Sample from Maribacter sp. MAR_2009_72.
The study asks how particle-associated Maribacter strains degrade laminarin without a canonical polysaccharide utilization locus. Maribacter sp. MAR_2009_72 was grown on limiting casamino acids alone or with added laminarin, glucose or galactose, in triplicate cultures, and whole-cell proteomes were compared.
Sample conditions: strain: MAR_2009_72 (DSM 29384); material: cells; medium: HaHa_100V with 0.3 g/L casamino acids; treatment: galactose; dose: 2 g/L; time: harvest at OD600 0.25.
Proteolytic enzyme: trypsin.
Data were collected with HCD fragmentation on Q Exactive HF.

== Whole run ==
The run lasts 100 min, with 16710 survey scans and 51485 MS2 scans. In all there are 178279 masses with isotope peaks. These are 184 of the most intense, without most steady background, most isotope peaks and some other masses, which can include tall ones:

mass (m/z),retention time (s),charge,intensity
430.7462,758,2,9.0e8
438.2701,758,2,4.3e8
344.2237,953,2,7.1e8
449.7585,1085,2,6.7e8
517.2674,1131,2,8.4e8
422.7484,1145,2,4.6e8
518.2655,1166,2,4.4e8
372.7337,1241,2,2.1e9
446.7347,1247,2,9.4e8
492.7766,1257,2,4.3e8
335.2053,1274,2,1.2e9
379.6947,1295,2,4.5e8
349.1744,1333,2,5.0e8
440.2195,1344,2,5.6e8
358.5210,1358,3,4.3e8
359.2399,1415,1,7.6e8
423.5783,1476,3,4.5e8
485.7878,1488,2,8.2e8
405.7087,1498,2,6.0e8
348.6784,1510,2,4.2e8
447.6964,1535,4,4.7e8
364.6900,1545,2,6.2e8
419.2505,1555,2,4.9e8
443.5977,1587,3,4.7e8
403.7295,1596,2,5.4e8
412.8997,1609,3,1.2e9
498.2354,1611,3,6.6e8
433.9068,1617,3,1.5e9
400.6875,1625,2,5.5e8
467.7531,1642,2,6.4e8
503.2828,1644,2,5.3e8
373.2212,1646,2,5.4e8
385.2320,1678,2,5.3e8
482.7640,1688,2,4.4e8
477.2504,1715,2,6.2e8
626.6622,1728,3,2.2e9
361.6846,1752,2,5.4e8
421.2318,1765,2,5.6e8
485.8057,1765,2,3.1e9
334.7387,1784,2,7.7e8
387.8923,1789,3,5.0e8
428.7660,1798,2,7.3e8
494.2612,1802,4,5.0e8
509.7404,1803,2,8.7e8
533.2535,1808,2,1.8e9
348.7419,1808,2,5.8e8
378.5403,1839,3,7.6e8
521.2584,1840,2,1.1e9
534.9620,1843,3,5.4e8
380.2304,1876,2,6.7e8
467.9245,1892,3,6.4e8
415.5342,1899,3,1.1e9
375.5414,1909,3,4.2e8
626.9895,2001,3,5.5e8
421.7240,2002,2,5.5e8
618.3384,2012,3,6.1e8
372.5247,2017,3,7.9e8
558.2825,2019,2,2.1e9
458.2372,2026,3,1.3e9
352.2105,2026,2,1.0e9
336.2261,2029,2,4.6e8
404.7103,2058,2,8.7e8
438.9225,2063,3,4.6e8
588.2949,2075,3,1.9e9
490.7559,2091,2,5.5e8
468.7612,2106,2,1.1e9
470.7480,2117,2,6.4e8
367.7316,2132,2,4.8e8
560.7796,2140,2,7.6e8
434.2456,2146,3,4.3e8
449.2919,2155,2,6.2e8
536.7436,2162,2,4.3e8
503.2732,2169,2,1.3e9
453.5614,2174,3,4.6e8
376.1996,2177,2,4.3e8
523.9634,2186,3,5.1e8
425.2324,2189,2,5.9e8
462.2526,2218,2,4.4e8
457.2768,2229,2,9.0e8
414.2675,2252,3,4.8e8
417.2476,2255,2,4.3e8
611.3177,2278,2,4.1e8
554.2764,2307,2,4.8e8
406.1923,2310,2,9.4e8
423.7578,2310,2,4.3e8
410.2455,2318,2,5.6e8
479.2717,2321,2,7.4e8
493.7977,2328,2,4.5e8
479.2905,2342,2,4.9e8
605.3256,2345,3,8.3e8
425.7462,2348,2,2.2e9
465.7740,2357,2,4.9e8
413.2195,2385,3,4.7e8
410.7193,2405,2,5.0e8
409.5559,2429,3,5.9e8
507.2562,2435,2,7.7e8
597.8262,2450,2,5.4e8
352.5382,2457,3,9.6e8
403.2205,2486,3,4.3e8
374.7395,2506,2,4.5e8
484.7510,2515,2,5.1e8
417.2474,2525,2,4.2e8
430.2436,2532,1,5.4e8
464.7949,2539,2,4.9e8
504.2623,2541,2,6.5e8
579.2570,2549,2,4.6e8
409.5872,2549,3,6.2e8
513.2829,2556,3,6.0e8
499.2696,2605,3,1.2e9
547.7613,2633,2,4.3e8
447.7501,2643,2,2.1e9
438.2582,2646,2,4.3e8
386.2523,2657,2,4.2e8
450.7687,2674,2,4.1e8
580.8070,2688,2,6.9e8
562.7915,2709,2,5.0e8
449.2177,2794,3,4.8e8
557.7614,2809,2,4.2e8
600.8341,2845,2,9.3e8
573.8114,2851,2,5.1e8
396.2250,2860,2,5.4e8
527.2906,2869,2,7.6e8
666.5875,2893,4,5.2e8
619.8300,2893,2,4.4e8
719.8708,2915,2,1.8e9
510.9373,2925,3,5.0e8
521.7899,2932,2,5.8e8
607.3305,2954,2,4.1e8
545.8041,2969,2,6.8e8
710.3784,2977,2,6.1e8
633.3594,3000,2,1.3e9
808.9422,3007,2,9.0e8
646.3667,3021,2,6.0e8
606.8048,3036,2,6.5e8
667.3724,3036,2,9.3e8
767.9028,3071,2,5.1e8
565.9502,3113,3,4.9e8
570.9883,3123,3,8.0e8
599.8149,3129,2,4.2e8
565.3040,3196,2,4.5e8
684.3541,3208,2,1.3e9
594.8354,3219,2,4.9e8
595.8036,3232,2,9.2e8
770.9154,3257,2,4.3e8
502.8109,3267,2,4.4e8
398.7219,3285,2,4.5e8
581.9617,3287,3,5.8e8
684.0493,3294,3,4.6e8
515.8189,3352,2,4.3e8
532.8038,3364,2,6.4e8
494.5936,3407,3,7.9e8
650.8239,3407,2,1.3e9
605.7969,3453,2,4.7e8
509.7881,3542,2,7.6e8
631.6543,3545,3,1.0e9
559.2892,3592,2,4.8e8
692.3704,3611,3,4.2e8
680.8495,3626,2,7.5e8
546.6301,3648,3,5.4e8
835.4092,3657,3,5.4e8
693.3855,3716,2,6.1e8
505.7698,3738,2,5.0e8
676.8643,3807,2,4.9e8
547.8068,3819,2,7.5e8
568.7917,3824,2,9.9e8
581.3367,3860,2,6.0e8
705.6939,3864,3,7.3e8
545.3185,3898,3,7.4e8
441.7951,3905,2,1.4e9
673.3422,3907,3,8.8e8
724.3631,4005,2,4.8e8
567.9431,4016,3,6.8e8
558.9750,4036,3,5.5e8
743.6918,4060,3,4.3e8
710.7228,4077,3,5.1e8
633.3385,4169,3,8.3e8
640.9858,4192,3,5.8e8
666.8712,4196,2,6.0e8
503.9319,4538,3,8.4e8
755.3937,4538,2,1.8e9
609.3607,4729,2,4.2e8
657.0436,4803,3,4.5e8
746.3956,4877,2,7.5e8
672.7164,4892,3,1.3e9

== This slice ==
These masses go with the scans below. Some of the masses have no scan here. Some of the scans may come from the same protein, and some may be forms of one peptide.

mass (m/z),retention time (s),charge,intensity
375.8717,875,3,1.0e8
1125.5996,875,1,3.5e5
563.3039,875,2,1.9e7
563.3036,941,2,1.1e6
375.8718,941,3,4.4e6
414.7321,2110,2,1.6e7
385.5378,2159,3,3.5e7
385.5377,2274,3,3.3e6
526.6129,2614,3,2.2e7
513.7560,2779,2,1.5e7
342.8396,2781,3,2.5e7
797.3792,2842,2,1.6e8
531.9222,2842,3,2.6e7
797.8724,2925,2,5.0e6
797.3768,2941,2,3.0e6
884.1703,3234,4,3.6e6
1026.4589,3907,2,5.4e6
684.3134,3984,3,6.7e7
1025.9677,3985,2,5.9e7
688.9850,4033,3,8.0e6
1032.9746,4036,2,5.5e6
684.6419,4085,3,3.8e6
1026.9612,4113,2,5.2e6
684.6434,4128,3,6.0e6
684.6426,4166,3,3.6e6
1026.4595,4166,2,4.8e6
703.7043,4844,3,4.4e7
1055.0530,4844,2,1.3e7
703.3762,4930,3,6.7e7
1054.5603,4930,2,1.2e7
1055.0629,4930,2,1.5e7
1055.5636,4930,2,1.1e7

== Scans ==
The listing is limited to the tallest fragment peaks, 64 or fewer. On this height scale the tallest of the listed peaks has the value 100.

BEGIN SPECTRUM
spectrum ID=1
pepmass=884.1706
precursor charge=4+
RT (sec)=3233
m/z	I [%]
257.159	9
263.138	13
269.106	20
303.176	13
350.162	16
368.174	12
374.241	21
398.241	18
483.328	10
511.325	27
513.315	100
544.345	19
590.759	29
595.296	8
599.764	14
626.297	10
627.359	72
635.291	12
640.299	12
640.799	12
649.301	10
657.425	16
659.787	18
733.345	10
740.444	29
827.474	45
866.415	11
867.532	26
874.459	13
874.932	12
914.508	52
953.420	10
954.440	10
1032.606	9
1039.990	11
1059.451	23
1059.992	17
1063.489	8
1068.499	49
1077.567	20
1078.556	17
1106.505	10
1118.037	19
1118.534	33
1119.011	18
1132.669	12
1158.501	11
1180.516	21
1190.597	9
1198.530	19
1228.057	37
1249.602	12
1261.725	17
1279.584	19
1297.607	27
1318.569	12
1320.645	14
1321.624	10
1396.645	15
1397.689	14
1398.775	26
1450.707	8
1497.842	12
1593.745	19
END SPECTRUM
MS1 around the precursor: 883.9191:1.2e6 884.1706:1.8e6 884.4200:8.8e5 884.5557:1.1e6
Likeliest peptide: FEGPNHWATGSVVGGEANKGTDAGDYSSLNPIQR via the M+2 peak - 0.90
Interpreted peaks: 303.176 [y2], 513.315 [y4], 257.159 [y4(2+)], 627.359 [y5], 740.444 [y6], 827.474 [y7], 914.508 [y8], 1077.567 [y9], 1249.602 [y11], 1320.645 [y12], 1593.745 [y15], 1106.505 [b22(2+)], 1228.057 [b25(2+)], 1039.990 [b21-H2O(2+)]

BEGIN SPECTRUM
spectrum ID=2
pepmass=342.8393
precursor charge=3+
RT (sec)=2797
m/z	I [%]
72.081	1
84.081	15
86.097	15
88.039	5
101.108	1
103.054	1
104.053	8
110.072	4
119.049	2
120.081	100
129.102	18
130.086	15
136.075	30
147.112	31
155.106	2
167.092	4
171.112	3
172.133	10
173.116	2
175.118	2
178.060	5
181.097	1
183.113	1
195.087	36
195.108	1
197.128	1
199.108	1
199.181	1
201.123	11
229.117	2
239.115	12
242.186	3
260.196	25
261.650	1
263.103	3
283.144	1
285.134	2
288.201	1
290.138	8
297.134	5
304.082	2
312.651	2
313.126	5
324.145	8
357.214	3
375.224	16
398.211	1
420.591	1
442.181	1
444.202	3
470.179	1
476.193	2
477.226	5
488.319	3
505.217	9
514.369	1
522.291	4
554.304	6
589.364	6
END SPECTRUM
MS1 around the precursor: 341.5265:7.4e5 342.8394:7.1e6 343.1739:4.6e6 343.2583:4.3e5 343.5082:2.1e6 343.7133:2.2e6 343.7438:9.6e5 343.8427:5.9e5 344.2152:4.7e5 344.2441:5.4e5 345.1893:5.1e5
Likeliest peptide: GHFYFDLK - 0.99
Interpreted peaks: 147.112 [y1], 260.196 [y2], 375.224 [y3], 522.291 [y4], 261.650 [y4(2+)], 195.087 [b2], 505.217 [b4], 129.102 [y1-H2O], 130.086 [y1-NH3], 242.186 [y2-H2O], 357.214 [y3-H2O], 324.145 [b3-H2O], 167.092 [a2], 477.226 [a4], 201.123 [internal DL-CO], 229.117 [internal DL], 263.103 [internal FD], 285.134 [internal HF], 84.081 [imm. K-NH3], 86.097 [imm. L/I], 88.039 [imm. D], 101.108 [imm. K], 110.072 [imm. H], 120.081 [imm. F], 136.075 [imm. Y]

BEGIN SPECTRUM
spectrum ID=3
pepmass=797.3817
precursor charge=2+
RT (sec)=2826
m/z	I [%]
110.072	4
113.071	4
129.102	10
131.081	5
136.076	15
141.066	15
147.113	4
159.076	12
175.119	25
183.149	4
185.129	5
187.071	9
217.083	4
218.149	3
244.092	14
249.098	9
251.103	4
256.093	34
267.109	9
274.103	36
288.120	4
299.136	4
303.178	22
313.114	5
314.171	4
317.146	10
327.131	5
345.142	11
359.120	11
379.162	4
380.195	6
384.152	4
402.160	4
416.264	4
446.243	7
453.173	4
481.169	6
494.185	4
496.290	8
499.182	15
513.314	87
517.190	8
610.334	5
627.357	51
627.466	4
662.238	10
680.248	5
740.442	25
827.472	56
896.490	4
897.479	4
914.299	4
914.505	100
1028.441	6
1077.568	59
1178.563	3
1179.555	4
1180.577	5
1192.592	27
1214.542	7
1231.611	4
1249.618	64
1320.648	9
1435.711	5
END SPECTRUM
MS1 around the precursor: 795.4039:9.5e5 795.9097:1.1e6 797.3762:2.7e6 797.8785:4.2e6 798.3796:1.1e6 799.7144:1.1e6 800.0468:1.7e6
Likeliest peptide: GTDAGDYSSLNPIQR - 0.99
Interpreted peaks: 175.119 [y1], 303.178 [y2], 416.264 [y3], 513.314 [y4], 627.357 [y5], 740.442 [y6], 827.472 [y7], 914.505 [y8], 1077.568 [y9], 1192.592 [y10], 1249.618 [y11], 1320.648 [y12], 159.076 [b2], 274.103 [b3], 345.142 [b4], 402.160 [b5], 517.190 [b6], 680.248 [b7], 496.290 [y4-NH3], 610.334 [y5-NH3], 896.490 [y8-H2O], 897.479 [y8-NH3], 1231.611 [y11-H2O], 141.066 [b2-H2O], 256.093 [b3-H2O], 327.131 [b4-H2O], 384.152 [b5-H2O], 499.182 [b6-H2O], 662.238 [b7-H2O], 131.081 [a2], 317.146 [a4], 187.071 [internal DA], 217.083 [internal TD], 244.092 [internal DAG], 251.103 [internal YS], 288.120 [internal TDA], 359.120 [internal DAGD], 136.076 [imm. Y]

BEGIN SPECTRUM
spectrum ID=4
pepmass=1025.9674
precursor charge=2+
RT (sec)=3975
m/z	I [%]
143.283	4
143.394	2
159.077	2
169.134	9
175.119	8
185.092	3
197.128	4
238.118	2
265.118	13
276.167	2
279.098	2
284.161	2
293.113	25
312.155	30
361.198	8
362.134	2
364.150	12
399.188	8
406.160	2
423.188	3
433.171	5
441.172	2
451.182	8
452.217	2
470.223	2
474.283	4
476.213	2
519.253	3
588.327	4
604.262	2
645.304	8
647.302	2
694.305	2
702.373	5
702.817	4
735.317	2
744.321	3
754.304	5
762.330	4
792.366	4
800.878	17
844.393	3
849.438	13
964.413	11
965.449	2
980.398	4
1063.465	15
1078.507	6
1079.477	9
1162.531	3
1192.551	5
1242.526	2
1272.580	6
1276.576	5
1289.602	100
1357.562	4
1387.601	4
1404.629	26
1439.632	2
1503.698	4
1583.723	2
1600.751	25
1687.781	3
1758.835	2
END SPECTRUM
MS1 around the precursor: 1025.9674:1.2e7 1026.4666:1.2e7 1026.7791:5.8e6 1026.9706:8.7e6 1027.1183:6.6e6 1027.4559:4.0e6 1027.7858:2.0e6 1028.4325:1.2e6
Likeliest peptide: YEASPVDPNNDFNNLWR - 0.99
Interpreted peaks: 175.119 [y1], 361.198 [y2], 474.283 [y3], 588.327 [y4], 702.373 [y5], 849.438 [y6], 1078.507 [y8], 1192.551 [y9], 1289.602 [y10], 645.304 [y10(2+)], 1404.629 [y11], 702.817 [y11(2+)], 1503.698 [y12], 1600.751 [y13], 800.878 [y13(2+)], 1687.781 [y14], 844.393 [y14(2+)], 1758.835 [y15], 293.113 [b2], 364.150 [b3], 451.182 [b4], 647.302 [b6], 762.330 [b7], 1272.580 [y10-NH3], 1387.601 [y11-NH3], 694.305 [y11-NH3(2+)], 1583.723 [y13-NH3], 792.366 [y13-NH3(2+)], 433.171 [b4-H2O], 744.321 [b7-H2O], 265.118 [a2], 423.188 [a4], 159.077 [internal AS], 169.134 [internal PV-CO], 185.092 [internal SP], 197.128 [internal PV], 284.161 [internal SPV], 312.155 [internal PVD], 399.188 [internal SPVD], 441.172 [internal DPNN]

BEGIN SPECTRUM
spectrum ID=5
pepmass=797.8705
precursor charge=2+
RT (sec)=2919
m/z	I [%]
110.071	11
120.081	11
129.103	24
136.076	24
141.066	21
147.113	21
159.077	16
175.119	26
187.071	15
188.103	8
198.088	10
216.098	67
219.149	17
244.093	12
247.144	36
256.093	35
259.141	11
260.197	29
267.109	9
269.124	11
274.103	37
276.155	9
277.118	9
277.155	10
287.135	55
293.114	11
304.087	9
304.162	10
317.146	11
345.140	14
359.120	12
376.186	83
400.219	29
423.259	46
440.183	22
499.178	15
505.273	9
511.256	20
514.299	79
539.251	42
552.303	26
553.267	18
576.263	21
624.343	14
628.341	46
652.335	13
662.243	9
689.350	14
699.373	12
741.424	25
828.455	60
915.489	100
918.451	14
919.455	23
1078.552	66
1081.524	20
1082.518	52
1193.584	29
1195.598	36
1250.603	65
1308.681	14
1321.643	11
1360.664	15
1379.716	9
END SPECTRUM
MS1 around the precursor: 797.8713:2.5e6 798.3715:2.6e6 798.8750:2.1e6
Relative to scan 3, this peptide measures about 0.98 Da heavier. The peaks in common include scan 3's b2, b3, b4 and y1. Shifted by that mass: that scan's y2 to 304.162, y4 to 514.299, y5 to 628.341, y6 to 741.424, y7 to 828.455.
Likeliest peptide: GTDAGDYSSLNPIQ[Deamidated]R - 0.99
Interpreted peaks: 175.119 [y1], 304.162 [y2], 514.299 [y4], 628.341 [y5], 741.424 [y6], 828.455 [y7], 915.489 [y8], 1078.552 [y9], 1193.584 [y10], 1250.603 [y11], 1321.643 [y12], 159.077 [b2], 274.103 [b3], 345.140 [b4], 287.135 [y2-NH3], 400.219 [y3-NH3], 141.066 [b2-H2O], 256.093 [b3-H2O], 499.178 [b6-H2O], 662.243 [b7-H2O], 317.146 [a4], 187.071 [internal DA], 244.093 [internal DAG], 359.120 [internal DAGD], 136.076 [imm. Y]

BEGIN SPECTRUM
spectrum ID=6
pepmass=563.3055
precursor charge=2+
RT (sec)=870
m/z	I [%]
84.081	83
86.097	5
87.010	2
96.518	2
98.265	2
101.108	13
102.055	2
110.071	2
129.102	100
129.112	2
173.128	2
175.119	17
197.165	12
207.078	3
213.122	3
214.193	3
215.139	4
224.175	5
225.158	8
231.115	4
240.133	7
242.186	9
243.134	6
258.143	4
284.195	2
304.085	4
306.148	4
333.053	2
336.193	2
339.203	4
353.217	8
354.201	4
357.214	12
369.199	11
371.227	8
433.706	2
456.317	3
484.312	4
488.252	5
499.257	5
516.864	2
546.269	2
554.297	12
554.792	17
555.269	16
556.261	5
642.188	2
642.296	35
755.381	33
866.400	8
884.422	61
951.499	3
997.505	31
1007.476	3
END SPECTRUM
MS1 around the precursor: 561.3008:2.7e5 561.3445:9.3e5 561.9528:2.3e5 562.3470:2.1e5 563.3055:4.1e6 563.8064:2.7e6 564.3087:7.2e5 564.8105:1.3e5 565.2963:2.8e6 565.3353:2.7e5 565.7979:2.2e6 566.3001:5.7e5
Likeliest peptide: KLELSGEGHR - 0.99
Interpreted peaks: 175.119 [y1], 369.199 [y3], 555.269 [y5], 642.296 [y6], 755.381 [y7], 884.422 [y8], 997.505 [y9], 499.257 [y9(2+)], 242.186 [b2], 371.227 [b3], 484.312 [b4], 951.499 [b9], 433.706 [y8-H2O(2+)], 224.175 [b2-H2O], 225.158 [b2-NH3], 353.217 [b3-H2O], 354.201 [b3-NH3], 101.108 [a1], 214.193 [a2], 456.317 [a4], 554.297 [prec-H2O(2+)], 554.792 [prec-NH3(2+)], 215.139 [internal LE-CO], 240.133 [internal LSG-H2O], 243.134 [internal LE], 258.143 [internal LSG], 84.081 [imm. K-NH3], 86.097 [imm. L/I], 102.055 [imm. E], 110.071 [imm. H], 129.112 [imm. R]

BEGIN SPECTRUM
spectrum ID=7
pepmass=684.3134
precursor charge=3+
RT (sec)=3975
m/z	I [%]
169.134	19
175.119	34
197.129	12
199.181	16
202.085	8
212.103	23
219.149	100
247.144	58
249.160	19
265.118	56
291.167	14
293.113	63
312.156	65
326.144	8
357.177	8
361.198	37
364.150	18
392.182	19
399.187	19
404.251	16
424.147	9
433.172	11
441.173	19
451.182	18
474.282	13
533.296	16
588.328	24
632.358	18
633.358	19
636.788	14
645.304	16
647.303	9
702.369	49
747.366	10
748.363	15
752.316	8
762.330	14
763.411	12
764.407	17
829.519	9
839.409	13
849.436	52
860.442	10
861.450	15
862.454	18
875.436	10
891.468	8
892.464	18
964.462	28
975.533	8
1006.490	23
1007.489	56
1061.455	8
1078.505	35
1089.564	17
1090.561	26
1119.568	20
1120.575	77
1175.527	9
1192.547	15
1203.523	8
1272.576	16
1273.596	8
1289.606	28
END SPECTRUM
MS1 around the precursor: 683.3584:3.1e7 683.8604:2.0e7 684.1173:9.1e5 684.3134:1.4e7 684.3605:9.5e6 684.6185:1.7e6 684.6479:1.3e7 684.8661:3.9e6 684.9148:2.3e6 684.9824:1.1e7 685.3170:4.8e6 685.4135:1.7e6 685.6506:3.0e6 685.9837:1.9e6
Same neutral mass as scan 4, at another charge and at about the same time. Shared peaks include that scan's y3, y4, y5, y6, y8, y9, y10 and y10(2+).
Likeliest peptide: YEASPVDPNNDFNNLWR - 0.99
Interpreted peaks: 175.119 [y1], 361.198 [y2], 474.282 [y3], 588.328 [y4], 702.369 [y5], 849.436 [y6], 964.462 [y7], 1078.505 [y8], 1192.547 [y9], 1289.606 [y10], 645.304 [y10(2+)], 293.113 [b2], 364.150 [b3], 451.182 [b4], 647.303 [b6], 762.330 [b7], 1175.527 [y9-NH3], 1272.576 [y10-NH3], 636.788 [y10-NH3(2+)], 433.172 [b4-H2O], 265.118 [a2], 312.156 [internal PVD], 326.144 [internal PNN], 399.187 [internal SPVD], 441.173 [internal DPNN]

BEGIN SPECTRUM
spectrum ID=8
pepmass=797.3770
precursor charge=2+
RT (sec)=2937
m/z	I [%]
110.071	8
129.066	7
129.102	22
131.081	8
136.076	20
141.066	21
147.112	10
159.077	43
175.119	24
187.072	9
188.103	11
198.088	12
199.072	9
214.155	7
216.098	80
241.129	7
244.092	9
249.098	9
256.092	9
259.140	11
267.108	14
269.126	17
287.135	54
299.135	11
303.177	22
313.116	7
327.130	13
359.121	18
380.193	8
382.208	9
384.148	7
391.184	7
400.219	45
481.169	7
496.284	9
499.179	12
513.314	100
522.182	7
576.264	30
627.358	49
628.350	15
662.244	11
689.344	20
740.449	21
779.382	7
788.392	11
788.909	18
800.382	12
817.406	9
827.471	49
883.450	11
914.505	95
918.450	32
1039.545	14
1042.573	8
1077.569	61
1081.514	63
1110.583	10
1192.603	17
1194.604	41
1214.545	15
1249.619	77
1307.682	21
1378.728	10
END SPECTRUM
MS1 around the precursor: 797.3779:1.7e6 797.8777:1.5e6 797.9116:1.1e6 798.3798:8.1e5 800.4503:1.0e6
The same precursor as scan 3, but 2 min later. The peaks in common include that scan's y2, y4, y5, y7, y8, y9, y10 and y11.
Likeliest peptide: GTDAGDYSSLNPIQR - 0.99
Interpreted peaks: 175.119 [y1], 303.177 [y2], 513.314 [y4], 627.358 [y5], 827.471 [y7], 914.505 [y8], 1077.569 [y9], 1192.603 [y10], 1249.619 [y11], 159.077 [b2], 496.284 [y4-NH3], 141.066 [b2-H2O], 256.092 [b3-H2O], 327.130 [b4-H2O], 384.148 [b5-H2O], 499.179 [b6-H2O], 662.244 [b7-H2O], 131.081 [a2], 129.066 [internal AG], 187.072 [internal DA], 244.092 [internal DAG], 359.121 [internal DAGD], 136.076 [imm. Y]
Likely co-fragmented peptide: NTALIYTQLGQDEK, 2+, precursor 797.41. Ions: 147.112 [y1], 216.098 [b2], 287.135 [b3], 391.184 [y3], 400.219 [b4], 576.264 [y5], 689.344 [y6], 817.406 [y7], 918.450 [y8], 1081.514 [y9], 1194.604 [y10], 1307.682 [y11], 1378.728 [y12]

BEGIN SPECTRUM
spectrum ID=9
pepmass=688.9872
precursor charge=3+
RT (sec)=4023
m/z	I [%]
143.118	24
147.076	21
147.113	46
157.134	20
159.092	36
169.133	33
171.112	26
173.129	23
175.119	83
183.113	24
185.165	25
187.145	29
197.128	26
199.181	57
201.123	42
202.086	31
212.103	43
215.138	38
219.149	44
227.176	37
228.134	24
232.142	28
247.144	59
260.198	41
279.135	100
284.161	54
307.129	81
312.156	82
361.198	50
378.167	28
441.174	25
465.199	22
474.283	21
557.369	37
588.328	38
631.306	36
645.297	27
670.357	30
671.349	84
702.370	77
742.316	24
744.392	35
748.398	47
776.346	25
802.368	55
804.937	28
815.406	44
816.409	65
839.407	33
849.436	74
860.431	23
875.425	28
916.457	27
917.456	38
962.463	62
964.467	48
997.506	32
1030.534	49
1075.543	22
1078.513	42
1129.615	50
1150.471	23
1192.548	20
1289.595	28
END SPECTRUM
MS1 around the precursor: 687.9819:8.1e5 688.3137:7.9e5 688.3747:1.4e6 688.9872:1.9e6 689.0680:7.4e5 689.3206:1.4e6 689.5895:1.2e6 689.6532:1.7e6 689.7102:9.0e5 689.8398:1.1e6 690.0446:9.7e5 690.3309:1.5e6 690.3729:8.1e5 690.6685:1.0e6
Against scan 4, the neutral mass is about 14.02 Da heavier. Recurring here: scan 4's y3, y4, y5, y6, y8, y9, y10 and y10(2+). Moved by the same mass: that scan's b2 to 307.129, b3 to 378.167, b4 to 465.199, b7 to 776.346.
Likeliest peptide: YE[Methyl]ASPVDPNNDFNNLWR - 0.90
Interpreted peaks: 175.119 [y1], 361.198 [y2], 474.283 [y3], 588.328 [y4], 702.370 [y5], 849.436 [y6], 964.467 [y7], 1078.513 [y8], 1192.548 [y9], 1289.595 [y10], 645.297 [y10(2+)], 307.129 [b2], 378.167 [b3], 465.199 [b4], 776.346 [b7], 279.135 [a2], 284.161 [internal SPV], 312.156 [internal PVD], 441.174 [internal DPNN], 159.092 [imm. W]

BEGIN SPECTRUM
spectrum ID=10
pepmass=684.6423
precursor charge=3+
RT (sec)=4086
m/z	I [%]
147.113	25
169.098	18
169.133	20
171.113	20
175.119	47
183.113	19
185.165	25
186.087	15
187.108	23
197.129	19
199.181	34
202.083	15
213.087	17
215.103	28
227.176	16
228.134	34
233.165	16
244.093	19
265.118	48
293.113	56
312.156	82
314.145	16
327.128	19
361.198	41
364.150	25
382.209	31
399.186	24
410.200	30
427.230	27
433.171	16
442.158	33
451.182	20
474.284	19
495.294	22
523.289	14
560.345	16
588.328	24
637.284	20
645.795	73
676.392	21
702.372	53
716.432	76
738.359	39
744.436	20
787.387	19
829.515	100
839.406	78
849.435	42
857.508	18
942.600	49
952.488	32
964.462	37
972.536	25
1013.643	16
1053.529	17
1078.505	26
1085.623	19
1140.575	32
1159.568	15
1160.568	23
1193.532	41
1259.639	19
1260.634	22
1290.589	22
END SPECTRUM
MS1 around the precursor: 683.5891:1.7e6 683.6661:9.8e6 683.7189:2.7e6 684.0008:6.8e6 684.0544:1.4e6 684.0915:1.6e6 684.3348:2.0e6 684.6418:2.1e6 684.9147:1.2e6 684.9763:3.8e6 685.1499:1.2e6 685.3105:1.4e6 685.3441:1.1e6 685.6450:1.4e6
Compared with scan 4, this peptide measures about 0.98 Da heavier. Shared peaks include scan 4's b4, y1, y2, y3, y4, y5, y6 and y8. Moved by the same mass, divided by the ion's charge: that scan's y9 to 1193.532, y10 to 1290.589, y10(2+) to 645.795.
Likeliest peptide: YEASPVDPN[Deamidated]NDFNNLWR - 0.85 or YEASPVDPNN[Deamidated]DFNNLWR - 0.05
Interpreted peaks, assuming the first: 175.119 [y1], 361.198 [y2], 474.284 [y3], 588.328 [y4], 702.372 [y5], 849.435 [y6], 964.462 [y7], 1078.505 [y8], 1193.532 [y9], 1290.589 [y10], 645.795 [y10(2+)], 293.113 [b2], 364.150 [b3], 451.182 [b4], 637.284 [y10-NH3(2+)], 433.171 [b4-H2O], 265.118 [a2], 312.156 [internal PVD], 327.128 [internal PN[Deamidated]N], 399.186 [internal SPVD], 442.158 [internal DPN[Deamidated]N]

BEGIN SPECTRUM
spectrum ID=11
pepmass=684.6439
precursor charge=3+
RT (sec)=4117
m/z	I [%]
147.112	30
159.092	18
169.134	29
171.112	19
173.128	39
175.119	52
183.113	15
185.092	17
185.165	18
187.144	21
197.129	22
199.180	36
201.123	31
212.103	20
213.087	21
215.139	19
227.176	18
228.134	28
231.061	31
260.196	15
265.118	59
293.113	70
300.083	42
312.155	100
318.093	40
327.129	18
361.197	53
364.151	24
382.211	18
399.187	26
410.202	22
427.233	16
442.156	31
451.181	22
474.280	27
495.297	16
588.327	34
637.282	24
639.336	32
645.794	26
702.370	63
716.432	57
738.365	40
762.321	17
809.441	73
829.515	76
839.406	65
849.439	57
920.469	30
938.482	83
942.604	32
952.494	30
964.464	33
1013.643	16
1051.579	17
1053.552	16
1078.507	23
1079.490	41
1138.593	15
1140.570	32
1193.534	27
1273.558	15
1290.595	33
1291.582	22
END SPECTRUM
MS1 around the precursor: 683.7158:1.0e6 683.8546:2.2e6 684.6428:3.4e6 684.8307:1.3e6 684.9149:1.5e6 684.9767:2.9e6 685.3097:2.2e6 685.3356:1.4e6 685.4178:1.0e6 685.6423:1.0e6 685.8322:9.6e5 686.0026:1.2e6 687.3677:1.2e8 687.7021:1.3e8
Same precursor as scan 10. A modification may sit on another residue here, which would move the fragments between the two sites. The peaks in common include that scan's y3, y4, y5, y6, y7, y9, y10 and y10(2+).
Likeliest peptide: YEASPVDPNN[Deamidated]DFNNLWR - 0.60 or YEASPVDPN[Deamidated]NDFNNLWR - 0.35
Interpreted peaks, assuming the first: 175.119 [y1], 361.197 [y2], 474.280 [y3], 588.327 [y4], 702.370 [y5], 849.439 [y6], 964.464 [y7], 1079.490 [y8], 1193.534 [y9], 1290.595 [y10], 645.794 [y10(2+)], 293.113 [b2], 364.151 [b3], 451.181 [b4], 762.321 [b7], 1273.558 [y10-NH3], 637.282 [y10-NH3(2+)], 265.118 [a2], 312.155 [internal PVD], 327.129 [internal DPN], 399.187 [internal SPVD], 442.156 [internal DPNN[Deamidated]], 159.092 [imm. W]

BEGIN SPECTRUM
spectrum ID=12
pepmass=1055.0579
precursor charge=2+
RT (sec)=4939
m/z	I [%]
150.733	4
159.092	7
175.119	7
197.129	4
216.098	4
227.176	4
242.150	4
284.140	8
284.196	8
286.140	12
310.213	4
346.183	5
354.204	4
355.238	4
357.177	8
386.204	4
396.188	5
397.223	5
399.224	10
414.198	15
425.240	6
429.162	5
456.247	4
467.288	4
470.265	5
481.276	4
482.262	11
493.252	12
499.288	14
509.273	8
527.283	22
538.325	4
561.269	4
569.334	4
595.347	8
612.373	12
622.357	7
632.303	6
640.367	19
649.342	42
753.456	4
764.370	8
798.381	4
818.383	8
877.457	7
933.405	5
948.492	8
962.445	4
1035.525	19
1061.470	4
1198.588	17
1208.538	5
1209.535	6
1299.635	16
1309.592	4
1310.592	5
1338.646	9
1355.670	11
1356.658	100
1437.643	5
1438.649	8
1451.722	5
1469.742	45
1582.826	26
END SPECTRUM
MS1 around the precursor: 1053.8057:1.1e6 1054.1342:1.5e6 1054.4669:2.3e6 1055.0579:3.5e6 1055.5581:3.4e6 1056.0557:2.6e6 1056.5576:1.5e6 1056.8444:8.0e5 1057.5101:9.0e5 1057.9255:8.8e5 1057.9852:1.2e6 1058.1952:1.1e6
Likeliest peptide: AGIDGLLIGTYSALN[Deamidated]GVFGNR - 0.99
Interpreted peaks: 175.119 [y1], 346.183 [y3], 493.252 [y4], 649.342 [y6], 764.370 [y7], 877.457 [y8], 948.492 [y9], 1035.525 [y10], 1198.588 [y11], 1299.635 [y12], 1356.658 [y13], 1469.742 [y14], 1582.826 [y15], 242.150 [b3], 357.177 [b4], 414.198 [b5], 527.283 [b6], 640.367 [b7], 753.456 [b8], 1338.646 [y13-H2O], 1451.722 [y14-H2O], 396.188 [b5-H2O], 509.273 [b6-H2O], 622.357 [b7-H2O], 386.204 [a5], 499.288 [a6], 612.373 [a7], 227.176 [internal LL], 284.196 [internal GLL], 286.140 [internal GID], 399.224 [internal IDGL]

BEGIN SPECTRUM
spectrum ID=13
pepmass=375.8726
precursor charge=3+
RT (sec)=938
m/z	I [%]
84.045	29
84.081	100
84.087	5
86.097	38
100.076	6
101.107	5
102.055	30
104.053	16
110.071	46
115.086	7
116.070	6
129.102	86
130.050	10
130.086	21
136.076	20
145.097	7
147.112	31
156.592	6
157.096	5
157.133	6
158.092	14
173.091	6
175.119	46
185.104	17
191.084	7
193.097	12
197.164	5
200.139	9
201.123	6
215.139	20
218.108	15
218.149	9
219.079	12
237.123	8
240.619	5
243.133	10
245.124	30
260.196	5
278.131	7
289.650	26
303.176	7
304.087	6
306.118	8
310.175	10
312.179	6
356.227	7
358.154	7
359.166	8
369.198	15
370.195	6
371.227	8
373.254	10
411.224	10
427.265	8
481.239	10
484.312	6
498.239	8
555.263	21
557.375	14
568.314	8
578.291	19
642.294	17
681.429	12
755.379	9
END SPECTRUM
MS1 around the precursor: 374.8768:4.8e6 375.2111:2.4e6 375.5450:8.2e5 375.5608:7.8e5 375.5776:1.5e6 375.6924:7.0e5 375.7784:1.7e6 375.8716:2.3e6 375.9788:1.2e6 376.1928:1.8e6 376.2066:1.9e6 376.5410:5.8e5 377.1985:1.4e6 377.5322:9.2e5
Same neutral mass as scan 6, in a different charge state. The peaks in common include scan 6's b3, b4, y1, y3, y5, y6 and y7.
Likeliest peptide: KLELSGEGHR - 0.99
Interpreted peaks: 175.119 [y1], 312.179 [y2], 156.592 [y2(2+)], 369.198 [y3], 185.104 [y3(2+)], 498.239 [y4], 555.263 [y5], 642.294 [y6], 755.379 [y7], 371.227 [b3], 484.312 [b4], 158.092 [y1-NH3], 240.619 [y4-H2O(2+)], 101.107 [a1], 370.195 [prec-NH3(3+)], 84.045 [imm. E-H2O], 84.081 [imm. K-NH3], 86.097 [imm. L/I], 102.055 [imm. E], 110.071 [imm. H]

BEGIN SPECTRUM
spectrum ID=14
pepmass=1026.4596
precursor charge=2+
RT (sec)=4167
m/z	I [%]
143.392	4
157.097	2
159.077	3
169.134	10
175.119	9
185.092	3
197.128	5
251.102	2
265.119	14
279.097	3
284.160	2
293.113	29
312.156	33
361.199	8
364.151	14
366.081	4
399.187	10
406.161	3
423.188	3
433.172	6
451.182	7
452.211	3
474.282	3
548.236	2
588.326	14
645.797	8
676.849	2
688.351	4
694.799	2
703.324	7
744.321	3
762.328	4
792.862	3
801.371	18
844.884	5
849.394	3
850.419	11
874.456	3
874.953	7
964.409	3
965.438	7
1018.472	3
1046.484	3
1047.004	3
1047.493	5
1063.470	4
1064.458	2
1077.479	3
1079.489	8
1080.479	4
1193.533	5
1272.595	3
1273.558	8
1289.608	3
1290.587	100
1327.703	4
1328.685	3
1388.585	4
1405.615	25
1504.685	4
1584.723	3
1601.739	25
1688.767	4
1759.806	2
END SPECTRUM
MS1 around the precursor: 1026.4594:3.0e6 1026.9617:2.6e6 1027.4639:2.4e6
The same neutral mass as scan 10, at another charge. A modification may sit on another residue here, which would move the fragments between the two sites. Recurring here: scan 10's b4, y1, y2, y3, y4, y9, y10 and y10(2+).
Likeliest peptide: YEASPVDPNNDFN[Deamidated]NLWR - 0.95
Interpreted peaks: 175.119 [y1], 361.199 [y2], 474.282 [y3], 588.326 [y4], 850.419 [y6], 1079.489 [y8], 1193.533 [y9], 1290.587 [y10], 645.797 [y10(2+)], 1405.615 [y11], 1504.685 [y12], 1601.739 [y13], 801.371 [y13(2+)], 1688.767 [y14], 844.884 [y14(2+)], 1759.806 [y15], 293.113 [b2], 364.151 [b3], 451.182 [b4], 548.236 [b5], 762.328 [b7], 1273.558 [y10-NH3], 1388.585 [y11-NH3], 694.799 [y11-NH3(2+)], 1584.723 [y13-NH3], 792.862 [y13-NH3(2+)], 433.172 [b4-H2O], 744.321 [b7-H2O], 265.119 [a2], 423.188 [a4], 157.097 [internal SP-CO], 159.077 [internal AS], 169.134 [internal PV-CO], 185.092 [internal SP], 197.128 [internal PV], 284.160 [internal SPV], 312.156 [internal PVD], 399.187 [internal SPVD]

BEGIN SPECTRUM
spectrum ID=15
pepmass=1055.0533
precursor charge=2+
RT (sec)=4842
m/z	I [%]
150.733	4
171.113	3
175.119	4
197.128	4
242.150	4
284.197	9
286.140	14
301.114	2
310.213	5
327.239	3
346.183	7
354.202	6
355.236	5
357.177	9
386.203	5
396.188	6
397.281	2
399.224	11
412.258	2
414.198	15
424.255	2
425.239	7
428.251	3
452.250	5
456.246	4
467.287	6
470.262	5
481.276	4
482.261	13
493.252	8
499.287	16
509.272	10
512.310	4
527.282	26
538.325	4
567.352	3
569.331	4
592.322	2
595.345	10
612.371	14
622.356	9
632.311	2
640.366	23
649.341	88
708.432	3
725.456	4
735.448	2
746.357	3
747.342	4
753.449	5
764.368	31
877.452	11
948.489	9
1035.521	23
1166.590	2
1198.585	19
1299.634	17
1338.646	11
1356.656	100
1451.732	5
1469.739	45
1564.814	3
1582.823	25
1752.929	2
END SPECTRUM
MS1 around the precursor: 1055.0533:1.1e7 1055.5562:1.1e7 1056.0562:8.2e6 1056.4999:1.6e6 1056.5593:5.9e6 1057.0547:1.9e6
The same precursor as scan 12, but 2 min earlier. Shared peaks include scan 12's y8, y9, y10, y11, y12, y13, y14 and y15.
Likeliest peptide: AGIDGLLIGTYSALN[Deamidated]GVFGNR - 0.99
Interpreted peaks: 175.119 [y1], 346.183 [y3], 493.252 [y4], 592.322 [y5], 649.341 [y6], 764.368 [y7], 877.452 [y8], 948.489 [y9], 1035.521 [y10], 1198.585 [y11], 1299.634 [y12], 1356.656 [y13], 1469.739 [y14], 1582.823 [y15], 1752.929 [y17], 242.150 [b3], 357.177 [b4], 414.198 [b5], 527.282 [b6], 640.366 [b7], 753.449 [b8], 632.311 [y6-NH3], 747.342 [y7-NH3], 1338.646 [y13-H2O], 1451.732 [y14-H2O], 1564.814 [y15-H2O], 396.188 [b5-H2O], 509.272 [b6-H2O], 622.356 [b7-H2O], 386.203 [a5], 499.287 [a6], 612.371 [a7], 725.456 [a8], 171.113 [internal GI], 284.197 [internal GLL], 286.140 [internal GID], 397.281 [internal GLLI], 399.224 [internal IDGL]

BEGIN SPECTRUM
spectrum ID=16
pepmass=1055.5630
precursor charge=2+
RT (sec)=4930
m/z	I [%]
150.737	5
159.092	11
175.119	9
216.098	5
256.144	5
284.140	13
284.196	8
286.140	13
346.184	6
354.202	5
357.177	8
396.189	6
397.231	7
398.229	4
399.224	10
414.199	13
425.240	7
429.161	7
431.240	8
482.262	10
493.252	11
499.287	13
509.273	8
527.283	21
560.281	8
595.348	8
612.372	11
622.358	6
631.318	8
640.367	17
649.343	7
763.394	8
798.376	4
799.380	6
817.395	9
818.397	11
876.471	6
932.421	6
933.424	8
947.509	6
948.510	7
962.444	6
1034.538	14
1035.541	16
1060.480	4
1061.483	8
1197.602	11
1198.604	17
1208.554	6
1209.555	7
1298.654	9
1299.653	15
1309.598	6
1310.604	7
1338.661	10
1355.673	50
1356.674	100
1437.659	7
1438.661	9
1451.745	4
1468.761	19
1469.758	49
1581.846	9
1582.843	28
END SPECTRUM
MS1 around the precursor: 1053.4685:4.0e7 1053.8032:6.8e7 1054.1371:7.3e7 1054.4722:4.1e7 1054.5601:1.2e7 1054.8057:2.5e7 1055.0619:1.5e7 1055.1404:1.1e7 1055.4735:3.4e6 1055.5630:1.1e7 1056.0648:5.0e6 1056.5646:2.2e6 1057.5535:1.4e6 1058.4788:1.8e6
Likeliest peptide: AGIDGLLIGTYSALNGVFGNR via the M+2 peak - 0.99
Interpreted peaks: 175.119 [y1], 346.184 [y3], 493.252 [y4], 649.343 [y6], 876.471 [y8], 947.509 [y9], 1034.538 [y10], 1197.602 [y11], 1298.654 [y12], 1355.673 [y13], 1468.761 [y14], 1581.846 [y15], 357.177 [b4], 414.199 [b5], 527.283 [b6], 640.367 [b7], 396.189 [b5-H2O], 509.273 [b6-H2O], 622.358 [b7-H2O], 499.287 [a6], 612.372 [a7], 284.196 [internal GLL], 286.140 [internal GID], 399.224 [internal IDGL], 948.510 [y9 M+1], 1035.541 [y10 M+1], 1198.604 [y11 M+1], 1299.653 [y12 M+1], 1356.674 [y13 M+1], 1469.758 [y14 M+1], 1582.843 [y15 M+1]

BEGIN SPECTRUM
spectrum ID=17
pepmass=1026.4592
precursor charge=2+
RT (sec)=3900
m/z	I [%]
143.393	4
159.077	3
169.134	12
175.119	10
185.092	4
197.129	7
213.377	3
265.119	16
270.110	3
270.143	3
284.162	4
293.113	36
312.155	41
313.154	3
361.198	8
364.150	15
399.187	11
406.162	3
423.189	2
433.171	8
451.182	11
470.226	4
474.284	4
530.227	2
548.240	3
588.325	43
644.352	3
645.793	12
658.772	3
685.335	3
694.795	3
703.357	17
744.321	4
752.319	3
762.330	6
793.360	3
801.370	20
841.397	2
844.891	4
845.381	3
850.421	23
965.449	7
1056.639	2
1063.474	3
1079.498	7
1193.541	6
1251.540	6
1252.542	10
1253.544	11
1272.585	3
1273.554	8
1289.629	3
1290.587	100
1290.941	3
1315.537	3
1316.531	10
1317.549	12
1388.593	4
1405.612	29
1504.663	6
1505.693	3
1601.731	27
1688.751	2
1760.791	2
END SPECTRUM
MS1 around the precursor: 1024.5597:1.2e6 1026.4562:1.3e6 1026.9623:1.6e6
Same precursor as scan 14, but 4 min earlier. Shared peaks include scan 14's y9, y10, y10(2+), y11, y13, y13(2+), y14 and y14(2+).
Likeliest peptide: YEASPVDPNNDFN[Deamidated]NLWR - 0.95
Interpreted peaks: 175.119 [y1], 361.198 [y2], 474.284 [y3], 588.325 [y4], 703.357 [y5], 850.421 [y6], 965.449 [y7], 1079.498 [y8], 1193.541 [y9], 1290.587 [y10], 645.793 [y10(2+)], 1405.612 [y11], 1601.731 [y13], 801.370 [y13(2+)], 1688.751 [y14], 844.891 [y14(2+)], 293.113 [b2], 364.150 [b3], 451.182 [b4], 548.240 [b5], 762.330 [b7], 1272.585 [y10-H2O], 1273.554 [y10-NH3], 1388.593 [y11-NH3], 694.795 [y11-NH3(2+)], 433.171 [b4-H2O], 530.227 [b5-H2O], 744.321 [b7-H2O], 265.119 [a2], 423.189 [a4], 159.077 [internal AS], 169.134 [internal PV-CO], 185.092 [internal SP], 197.129 [internal PV], 284.162 [internal SPV], 312.155 [internal PVD], 399.187 [internal SPVD]

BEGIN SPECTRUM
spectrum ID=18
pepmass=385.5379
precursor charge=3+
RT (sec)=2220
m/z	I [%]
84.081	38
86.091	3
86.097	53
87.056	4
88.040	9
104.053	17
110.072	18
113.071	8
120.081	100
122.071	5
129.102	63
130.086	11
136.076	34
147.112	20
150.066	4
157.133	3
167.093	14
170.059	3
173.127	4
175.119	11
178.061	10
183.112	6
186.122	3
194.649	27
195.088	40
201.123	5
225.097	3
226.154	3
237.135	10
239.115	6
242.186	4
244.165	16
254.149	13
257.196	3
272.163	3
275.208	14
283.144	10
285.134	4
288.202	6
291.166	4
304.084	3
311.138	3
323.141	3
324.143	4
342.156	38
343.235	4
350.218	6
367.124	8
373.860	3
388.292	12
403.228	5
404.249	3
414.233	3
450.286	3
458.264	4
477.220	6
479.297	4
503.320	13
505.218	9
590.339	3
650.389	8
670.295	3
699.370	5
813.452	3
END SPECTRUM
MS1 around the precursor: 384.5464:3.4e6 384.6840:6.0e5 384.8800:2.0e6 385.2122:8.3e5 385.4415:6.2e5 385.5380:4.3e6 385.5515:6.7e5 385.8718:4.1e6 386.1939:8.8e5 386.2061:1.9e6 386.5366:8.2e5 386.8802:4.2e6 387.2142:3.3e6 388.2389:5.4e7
Relative to scan 2, the neutral mass is about 128.10 Da heavier. Recurring here: that scan's b2, b4 and y1. Shifted by that mass: that scan's y2 to 388.292 (y3 here), y3 to 503.320 (y4 here), y4 to 650.389 (y5 here).
Likeliest peptide: GHFYFDLKK - 0.99
Interpreted peaks: 147.112 [y1], 275.208 [y2], 388.292 [y3], 194.649 [y3(2+)], 503.320 [y4], 650.389 [y5], 813.452 [y6], 195.088 [b2], 342.156 [b3], 505.218 [b4], 129.102 [y1-H2O], 130.086 [y1-NH3], 257.196 [y2-H2O], 324.143 [b3-H2O], 167.093 [a2], 477.220 [a4], 242.186 [internal LK], 283.144 [internal FY-CO], 285.134 [internal HF], 311.138 [internal FY], 84.081 [imm. K-NH3], 86.097 [imm. L/I], 88.040 [imm. D], 110.072 [imm. H], 120.081 [imm. F], 136.076 [imm. Y]

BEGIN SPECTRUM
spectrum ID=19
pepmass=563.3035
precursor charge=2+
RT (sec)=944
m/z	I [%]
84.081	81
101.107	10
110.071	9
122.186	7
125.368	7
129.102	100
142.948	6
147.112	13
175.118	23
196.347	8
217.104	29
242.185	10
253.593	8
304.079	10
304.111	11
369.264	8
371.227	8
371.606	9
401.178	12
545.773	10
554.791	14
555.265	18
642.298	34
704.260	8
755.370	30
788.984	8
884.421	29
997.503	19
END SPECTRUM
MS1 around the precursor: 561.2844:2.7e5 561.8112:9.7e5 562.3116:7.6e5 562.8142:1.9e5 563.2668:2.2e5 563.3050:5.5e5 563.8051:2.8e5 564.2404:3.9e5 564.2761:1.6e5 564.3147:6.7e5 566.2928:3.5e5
Same neutral mass as scan 13, at another charge and at about the same time. Recurring here: that scan's b3, y1, y5, y6 and y7.
Likeliest peptide: KLELSGEGHR - 0.99
Interpreted peaks: 175.118 [y1], 555.265 [y5], 642.298 [y6], 755.370 [y7], 884.421 [y8], 997.503 [y9], 242.185 [b2], 371.227 [b3], 101.107 [a1], 554.791 [prec-NH3(2+)], 84.081 [imm. K-NH3], 110.071 [imm. H]

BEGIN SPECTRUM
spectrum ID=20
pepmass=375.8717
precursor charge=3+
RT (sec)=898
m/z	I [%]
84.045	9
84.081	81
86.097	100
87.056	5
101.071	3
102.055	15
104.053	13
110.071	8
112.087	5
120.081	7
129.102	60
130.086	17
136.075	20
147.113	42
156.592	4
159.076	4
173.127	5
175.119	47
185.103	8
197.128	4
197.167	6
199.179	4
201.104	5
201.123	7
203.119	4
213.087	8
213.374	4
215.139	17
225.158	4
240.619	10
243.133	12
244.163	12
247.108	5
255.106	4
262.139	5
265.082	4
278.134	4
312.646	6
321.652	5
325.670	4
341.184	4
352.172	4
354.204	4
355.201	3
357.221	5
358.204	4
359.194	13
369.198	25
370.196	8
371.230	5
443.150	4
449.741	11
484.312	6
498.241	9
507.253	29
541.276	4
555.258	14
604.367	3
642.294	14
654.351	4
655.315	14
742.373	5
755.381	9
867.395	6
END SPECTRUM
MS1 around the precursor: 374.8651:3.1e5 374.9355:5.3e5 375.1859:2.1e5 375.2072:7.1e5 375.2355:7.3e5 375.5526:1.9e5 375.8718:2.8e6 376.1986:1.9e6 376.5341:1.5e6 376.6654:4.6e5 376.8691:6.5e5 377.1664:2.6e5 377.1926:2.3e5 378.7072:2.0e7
Same neutral mass as scan 19, at another charge. Recurring here: scan 19's b3, y1, y5, y6 and y7.
Likeliest peptide: KLELSGEGHR - 0.99
Interpreted peaks: 175.119 [y1], 156.592 [y2(2+)], 369.198 [y3], 185.103 [y3(2+)], 498.241 [y4], 555.258 [y5], 278.134 [y5(2+)], 642.294 [y6], 321.652 [y6(2+)], 755.381 [y7], 371.230 [b3], 484.312 [b4], 352.172 [y3-NH3], 240.619 [y4-H2O(2+)], 312.646 [y6-H2O(2+)], 867.395 [y8-NH3], 225.158 [b2-NH3], 354.204 [b3-NH3], 370.196 [prec-NH3(3+)], 84.045 [imm. E-H2O], 84.081 [imm. K-NH3], 86.097 [imm. L/I], 102.055 [imm. E], 110.071 [imm. H], 112.087 [imm. R-NH3]

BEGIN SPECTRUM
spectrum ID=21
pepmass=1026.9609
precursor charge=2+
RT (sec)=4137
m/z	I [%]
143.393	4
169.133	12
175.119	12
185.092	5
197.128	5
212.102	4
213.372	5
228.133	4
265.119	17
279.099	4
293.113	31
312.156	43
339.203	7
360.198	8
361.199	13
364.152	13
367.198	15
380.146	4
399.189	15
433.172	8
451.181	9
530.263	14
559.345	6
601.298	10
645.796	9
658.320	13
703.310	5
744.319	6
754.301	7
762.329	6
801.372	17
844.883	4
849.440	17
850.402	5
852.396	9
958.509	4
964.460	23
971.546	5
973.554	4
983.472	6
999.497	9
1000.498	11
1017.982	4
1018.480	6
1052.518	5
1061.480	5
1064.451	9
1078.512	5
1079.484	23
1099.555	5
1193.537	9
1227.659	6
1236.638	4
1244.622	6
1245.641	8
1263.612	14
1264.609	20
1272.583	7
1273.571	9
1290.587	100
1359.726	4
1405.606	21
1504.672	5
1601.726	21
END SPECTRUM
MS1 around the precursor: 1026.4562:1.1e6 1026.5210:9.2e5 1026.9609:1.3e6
Likeliest peptide: YEASPVDPN[Deamidated]NDFNNLWR via the M+1 peak - 0.65 or YEASPVDPNN[Deamidated]DFNNLWR via the M+1 peak - 0.20
Interpreted peaks, assuming the first: 175.119 [y1], 361.199 [y2], 849.440 [y6], 964.460 [y7], 1078.512 [y8], 1193.537 [y9], 1290.587 [y10], 645.796 [y10(2+)], 1405.606 [y11], 703.310 [y11(2+)], 1504.672 [y12], 1601.726 [y13], 801.372 [y13(2+)], 844.883 [y14(2+)], 293.113 [b2], 364.152 [b3], 451.181 [b4], 762.329 [b7], 1061.480 [y8-NH3], 1272.583 [y10-H2O], 1273.571 [y10-NH3], 433.172 [b4-H2O], 744.319 [b7-H2O], 265.119 [a2], 169.133 [internal PV-CO], 185.092 [internal SP], 197.128 [internal PV], 228.133 [internal NL], 312.156 [internal PVD], 399.189 [internal SPVD]

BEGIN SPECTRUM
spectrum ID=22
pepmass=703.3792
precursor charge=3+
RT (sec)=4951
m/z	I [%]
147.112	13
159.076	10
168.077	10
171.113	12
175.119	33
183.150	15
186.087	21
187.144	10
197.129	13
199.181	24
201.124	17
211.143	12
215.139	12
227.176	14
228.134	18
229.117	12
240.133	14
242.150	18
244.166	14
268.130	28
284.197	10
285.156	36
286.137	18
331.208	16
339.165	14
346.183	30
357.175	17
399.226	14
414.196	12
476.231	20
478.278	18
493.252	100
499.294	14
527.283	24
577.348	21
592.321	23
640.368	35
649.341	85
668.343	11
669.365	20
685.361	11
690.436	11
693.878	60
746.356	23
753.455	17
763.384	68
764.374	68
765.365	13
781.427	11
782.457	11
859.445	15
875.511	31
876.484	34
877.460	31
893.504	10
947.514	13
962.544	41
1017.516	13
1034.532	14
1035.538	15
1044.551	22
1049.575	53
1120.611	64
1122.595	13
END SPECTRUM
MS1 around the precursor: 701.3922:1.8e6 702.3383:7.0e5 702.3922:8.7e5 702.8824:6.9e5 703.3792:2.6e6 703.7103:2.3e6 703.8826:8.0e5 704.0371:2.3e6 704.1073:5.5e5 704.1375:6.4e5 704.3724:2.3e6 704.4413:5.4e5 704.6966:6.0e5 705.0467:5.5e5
Relative to scan 15, this peptide measures about 0.98 Da lighter. The peaks in common include scan 15's b6, b7, b8, y1, y3, y4, y5 and y6. Shifted by that mass: scan 15's y7 to 763.384, y9 to 947.514, y10 to 1034.532.
Likeliest peptide: AGIDGLLIGTYSALNGVFGNR - 0.99
Interpreted peaks: 175.119 [y1], 346.183 [y3], 493.252 [y4], 592.321 [y5], 649.341 [y6], 763.384 [y7], 947.514 [y9], 1034.532 [y10], 242.150 [b3], 357.175 [b4], 414.196 [b5], 527.283 [b6], 640.368 [b7], 753.455 [b8], 476.231 [y4-NH3], 746.356 [y7-NH3], 859.445 [y8-NH3], 1017.516 [y10-NH3], 339.165 [b4-H2O], 893.504 [b10-H2O], 159.076 [internal GT], 171.113 [internal GI], 199.181 [internal LL-CO], 201.124 [internal ID-CO], 227.176 [internal LL], 228.134 [internal LN], 229.117 [internal ID], 284.197 [internal GLL], 285.156 [internal LNG], 399.226 [internal IDGL], 1035.538 [y10 M+1]

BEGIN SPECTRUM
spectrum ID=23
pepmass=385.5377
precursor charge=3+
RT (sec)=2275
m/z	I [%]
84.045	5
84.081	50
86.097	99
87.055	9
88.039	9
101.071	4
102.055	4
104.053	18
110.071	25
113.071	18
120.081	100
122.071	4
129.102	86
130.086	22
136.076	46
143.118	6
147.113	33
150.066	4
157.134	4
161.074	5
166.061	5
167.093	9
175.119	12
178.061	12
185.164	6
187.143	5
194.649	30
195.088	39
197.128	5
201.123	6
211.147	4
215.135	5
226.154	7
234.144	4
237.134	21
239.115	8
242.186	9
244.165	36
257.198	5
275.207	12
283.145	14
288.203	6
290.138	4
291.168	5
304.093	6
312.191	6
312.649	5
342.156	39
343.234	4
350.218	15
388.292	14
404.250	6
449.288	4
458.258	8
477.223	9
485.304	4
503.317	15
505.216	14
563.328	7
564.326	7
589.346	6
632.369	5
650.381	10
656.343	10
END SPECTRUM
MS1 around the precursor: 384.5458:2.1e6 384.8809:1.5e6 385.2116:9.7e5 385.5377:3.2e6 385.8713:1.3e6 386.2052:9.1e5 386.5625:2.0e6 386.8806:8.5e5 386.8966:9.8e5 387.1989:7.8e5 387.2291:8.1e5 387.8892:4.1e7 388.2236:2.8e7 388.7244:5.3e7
Same precursor as scan 18. Shared peaks include that scan's b3, b4, y1, y2, y3, y3(2+), y4 and y5.
Likeliest peptide: GHFYFDLKK - 0.99
Interpreted peaks: 147.113 [y1], 275.207 [y2], 388.292 [y3], 194.649 [y3(2+)], 503.317 [y4], 650.381 [y5], 195.088 [b2], 342.156 [b3], 505.216 [b4], 129.102 [y1-H2O], 130.086 [y1-NH3], 257.198 [y2-H2O], 485.304 [y4-H2O], 632.369 [y5-H2O], 167.093 [a2], 477.223 [a4], 242.186 [internal LK], 84.081 [imm. K-NH3], 86.097 [imm. L/I], 88.039 [imm. D], 110.071 [imm. H], 120.081 [imm. F], 136.076 [imm. Y]
Likely co-fragmented peptide: VHIVNMDVPK, 3+, precursor 384.55. Ions: 237.134 [b2], 244.165 [y2], 343.234 [y3], 350.218 [b3], 449.288 [b4], 458.258 [y4], 563.328 [b5]

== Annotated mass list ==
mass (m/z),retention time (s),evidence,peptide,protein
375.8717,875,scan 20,KLELSGEGHR,a variant or close relative of RagB/SusD family nutrient uptake outer membrane protein (A0ABU7IW30)
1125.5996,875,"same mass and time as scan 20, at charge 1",KLELSGEGHR,a variant or close relative of RagB/SusD family nutrient uptake outer membrane protein (A0ABU7IW30)
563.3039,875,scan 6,KLELSGEGHR,a variant or close relative of RagB/SusD family nutrient uptake outer membrane protein (A0ABU7IW30)
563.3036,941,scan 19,KLELSGEGHR,a variant or close relative of RagB/SusD family nutrient uptake outer membrane protein (A0ABU7IW30)
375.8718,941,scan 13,KLELSGEGHR,a variant or close relative of RagB/SusD family nutrient uptake outer membrane protein (A0ABU7IW30)
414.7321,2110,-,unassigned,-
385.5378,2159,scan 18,GHFYFDLKK,RagB/SusD family nutrient uptake outer membrane protein (A0ABU7IW30)
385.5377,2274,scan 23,GHFYFDLKK,RagB/SusD family nutrient uptake outer membrane protein (A0ABU7IW30)
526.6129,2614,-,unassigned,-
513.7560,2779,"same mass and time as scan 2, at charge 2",GHFYFDLK,RagB/SusD family nutrient uptake outer membrane protein (A0ABU7IW30)
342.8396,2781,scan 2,GHFYFDLK,RagB/SusD family nutrient uptake outer membrane protein (A0ABU7IW30)
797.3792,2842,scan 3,GTDAGDYSSLNPIQR,RagB/SusD family nutrient uptake outer membrane protein (A0ABU7IW30)
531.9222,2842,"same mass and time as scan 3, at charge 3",GTDAGDYSSLNPIQR,RagB/SusD family nutrient uptake outer membrane protein (A0ABU7IW30)
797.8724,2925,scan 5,GTDAGDYSSLNPIQ[Deamidated]R,RagB/SusD family nutrient uptake outer membrane protein (A0ABU7IW30)
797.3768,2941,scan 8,GTDAGDYSSLNPIQR,RagB/SusD family nutrient uptake outer membrane protein (A0ABU7IW30)
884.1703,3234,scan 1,FEGPNHWATGSVVGGEANKGTDAGDYSSLNPIQR via the M+2 peak,RagB/SusD family nutrient uptake outer membrane protein (A0ABU7IW30)
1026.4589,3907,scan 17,YEASPVDPNNDFN[Deamidated]NLWR,RagB/SusD family nutrient uptake outer membrane protein (A0ABU7IW30)
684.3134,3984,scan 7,YEASPVDPNNDFNNLWR,RagB/SusD family nutrient uptake outer membrane protein (A0ABU7IW30)
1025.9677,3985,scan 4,YEASPVDPNNDFNNLWR,RagB/SusD family nutrient uptake outer membrane protein (A0ABU7IW30)
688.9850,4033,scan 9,YE[Methyl]ASPVDPNNDFNNLWR,RagB/SusD family nutrient uptake outer membrane protein (A0ABU7IW30)
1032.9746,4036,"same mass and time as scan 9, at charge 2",YE[Methyl]ASPVDPNNDFNNLWR,RagB/SusD family nutrient uptake outer membrane protein (A0ABU7IW30)
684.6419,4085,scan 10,YEASPVDPN[Deamidated]NDFNNLWR,RagB/SusD family nutrient uptake outer membrane protein (A0ABU7IW30)
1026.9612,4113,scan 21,YEASPVDPN[Deamidated]NDFNNLWR via the M+1 peak (uncertain),RagB/SusD family nutrient uptake outer membrane protein (A0ABU7IW30)
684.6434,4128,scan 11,YEASPVDPNN[Deamidated]DFNNLWR (site uncertain),RagB/SusD family nutrient uptake outer membrane protein (A0ABU7IW30)
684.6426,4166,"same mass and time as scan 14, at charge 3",YEASPVDPNNDFN[Deamidated]NLWR,RagB/SusD family nutrient uptake outer membrane protein (A0ABU7IW30)
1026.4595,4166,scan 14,YEASPVDPNNDFN[Deamidated]NLWR,RagB/SusD family nutrient uptake outer membrane protein (A0ABU7IW30)
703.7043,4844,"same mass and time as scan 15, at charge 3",AGIDGLLIGTYSALN[Deamidated]GVFGNR,RagB/SusD family nutrient uptake outer membrane protein (A0ABU7IW30)
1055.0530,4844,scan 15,AGIDGLLIGTYSALN[Deamidated]GVFGNR,RagB/SusD family nutrient uptake outer membrane protein (A0ABU7IW30)
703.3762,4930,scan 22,AGIDGLLIGTYSALNGVFGNR,RagB/SusD family nutrient uptake outer membrane protein (A0ABU7IW30)
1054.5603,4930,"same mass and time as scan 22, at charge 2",AGIDGLLIGTYSALNGVFGNR,RagB/SusD family nutrient uptake outer membrane protein (A0ABU7IW30)
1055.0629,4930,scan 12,AGIDGLLIGTYSALN[Deamidated]GVFGNR,RagB/SusD family nutrient uptake outer membrane protein (A0ABU7IW30)
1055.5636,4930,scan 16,AGIDGLLIGTYSALNGVFGNR via the M+2 peak,RagB/SusD family nutrient uptake outer membrane protein (A0ABU7IW30)

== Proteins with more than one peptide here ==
- Scans 1, 2, 3, 4, 5, 6, 7, 8, 9, 10, 11, 12, 13, 14, 15, 16, 17, 18, 19, 20, 21, 22 and 23: 7 peptides of RagB/SusD family nutrient uptake outer membrane protein (V1I91_14015, A0ABU7IW30, Maribacter cobaltidurans) or of its close relatives.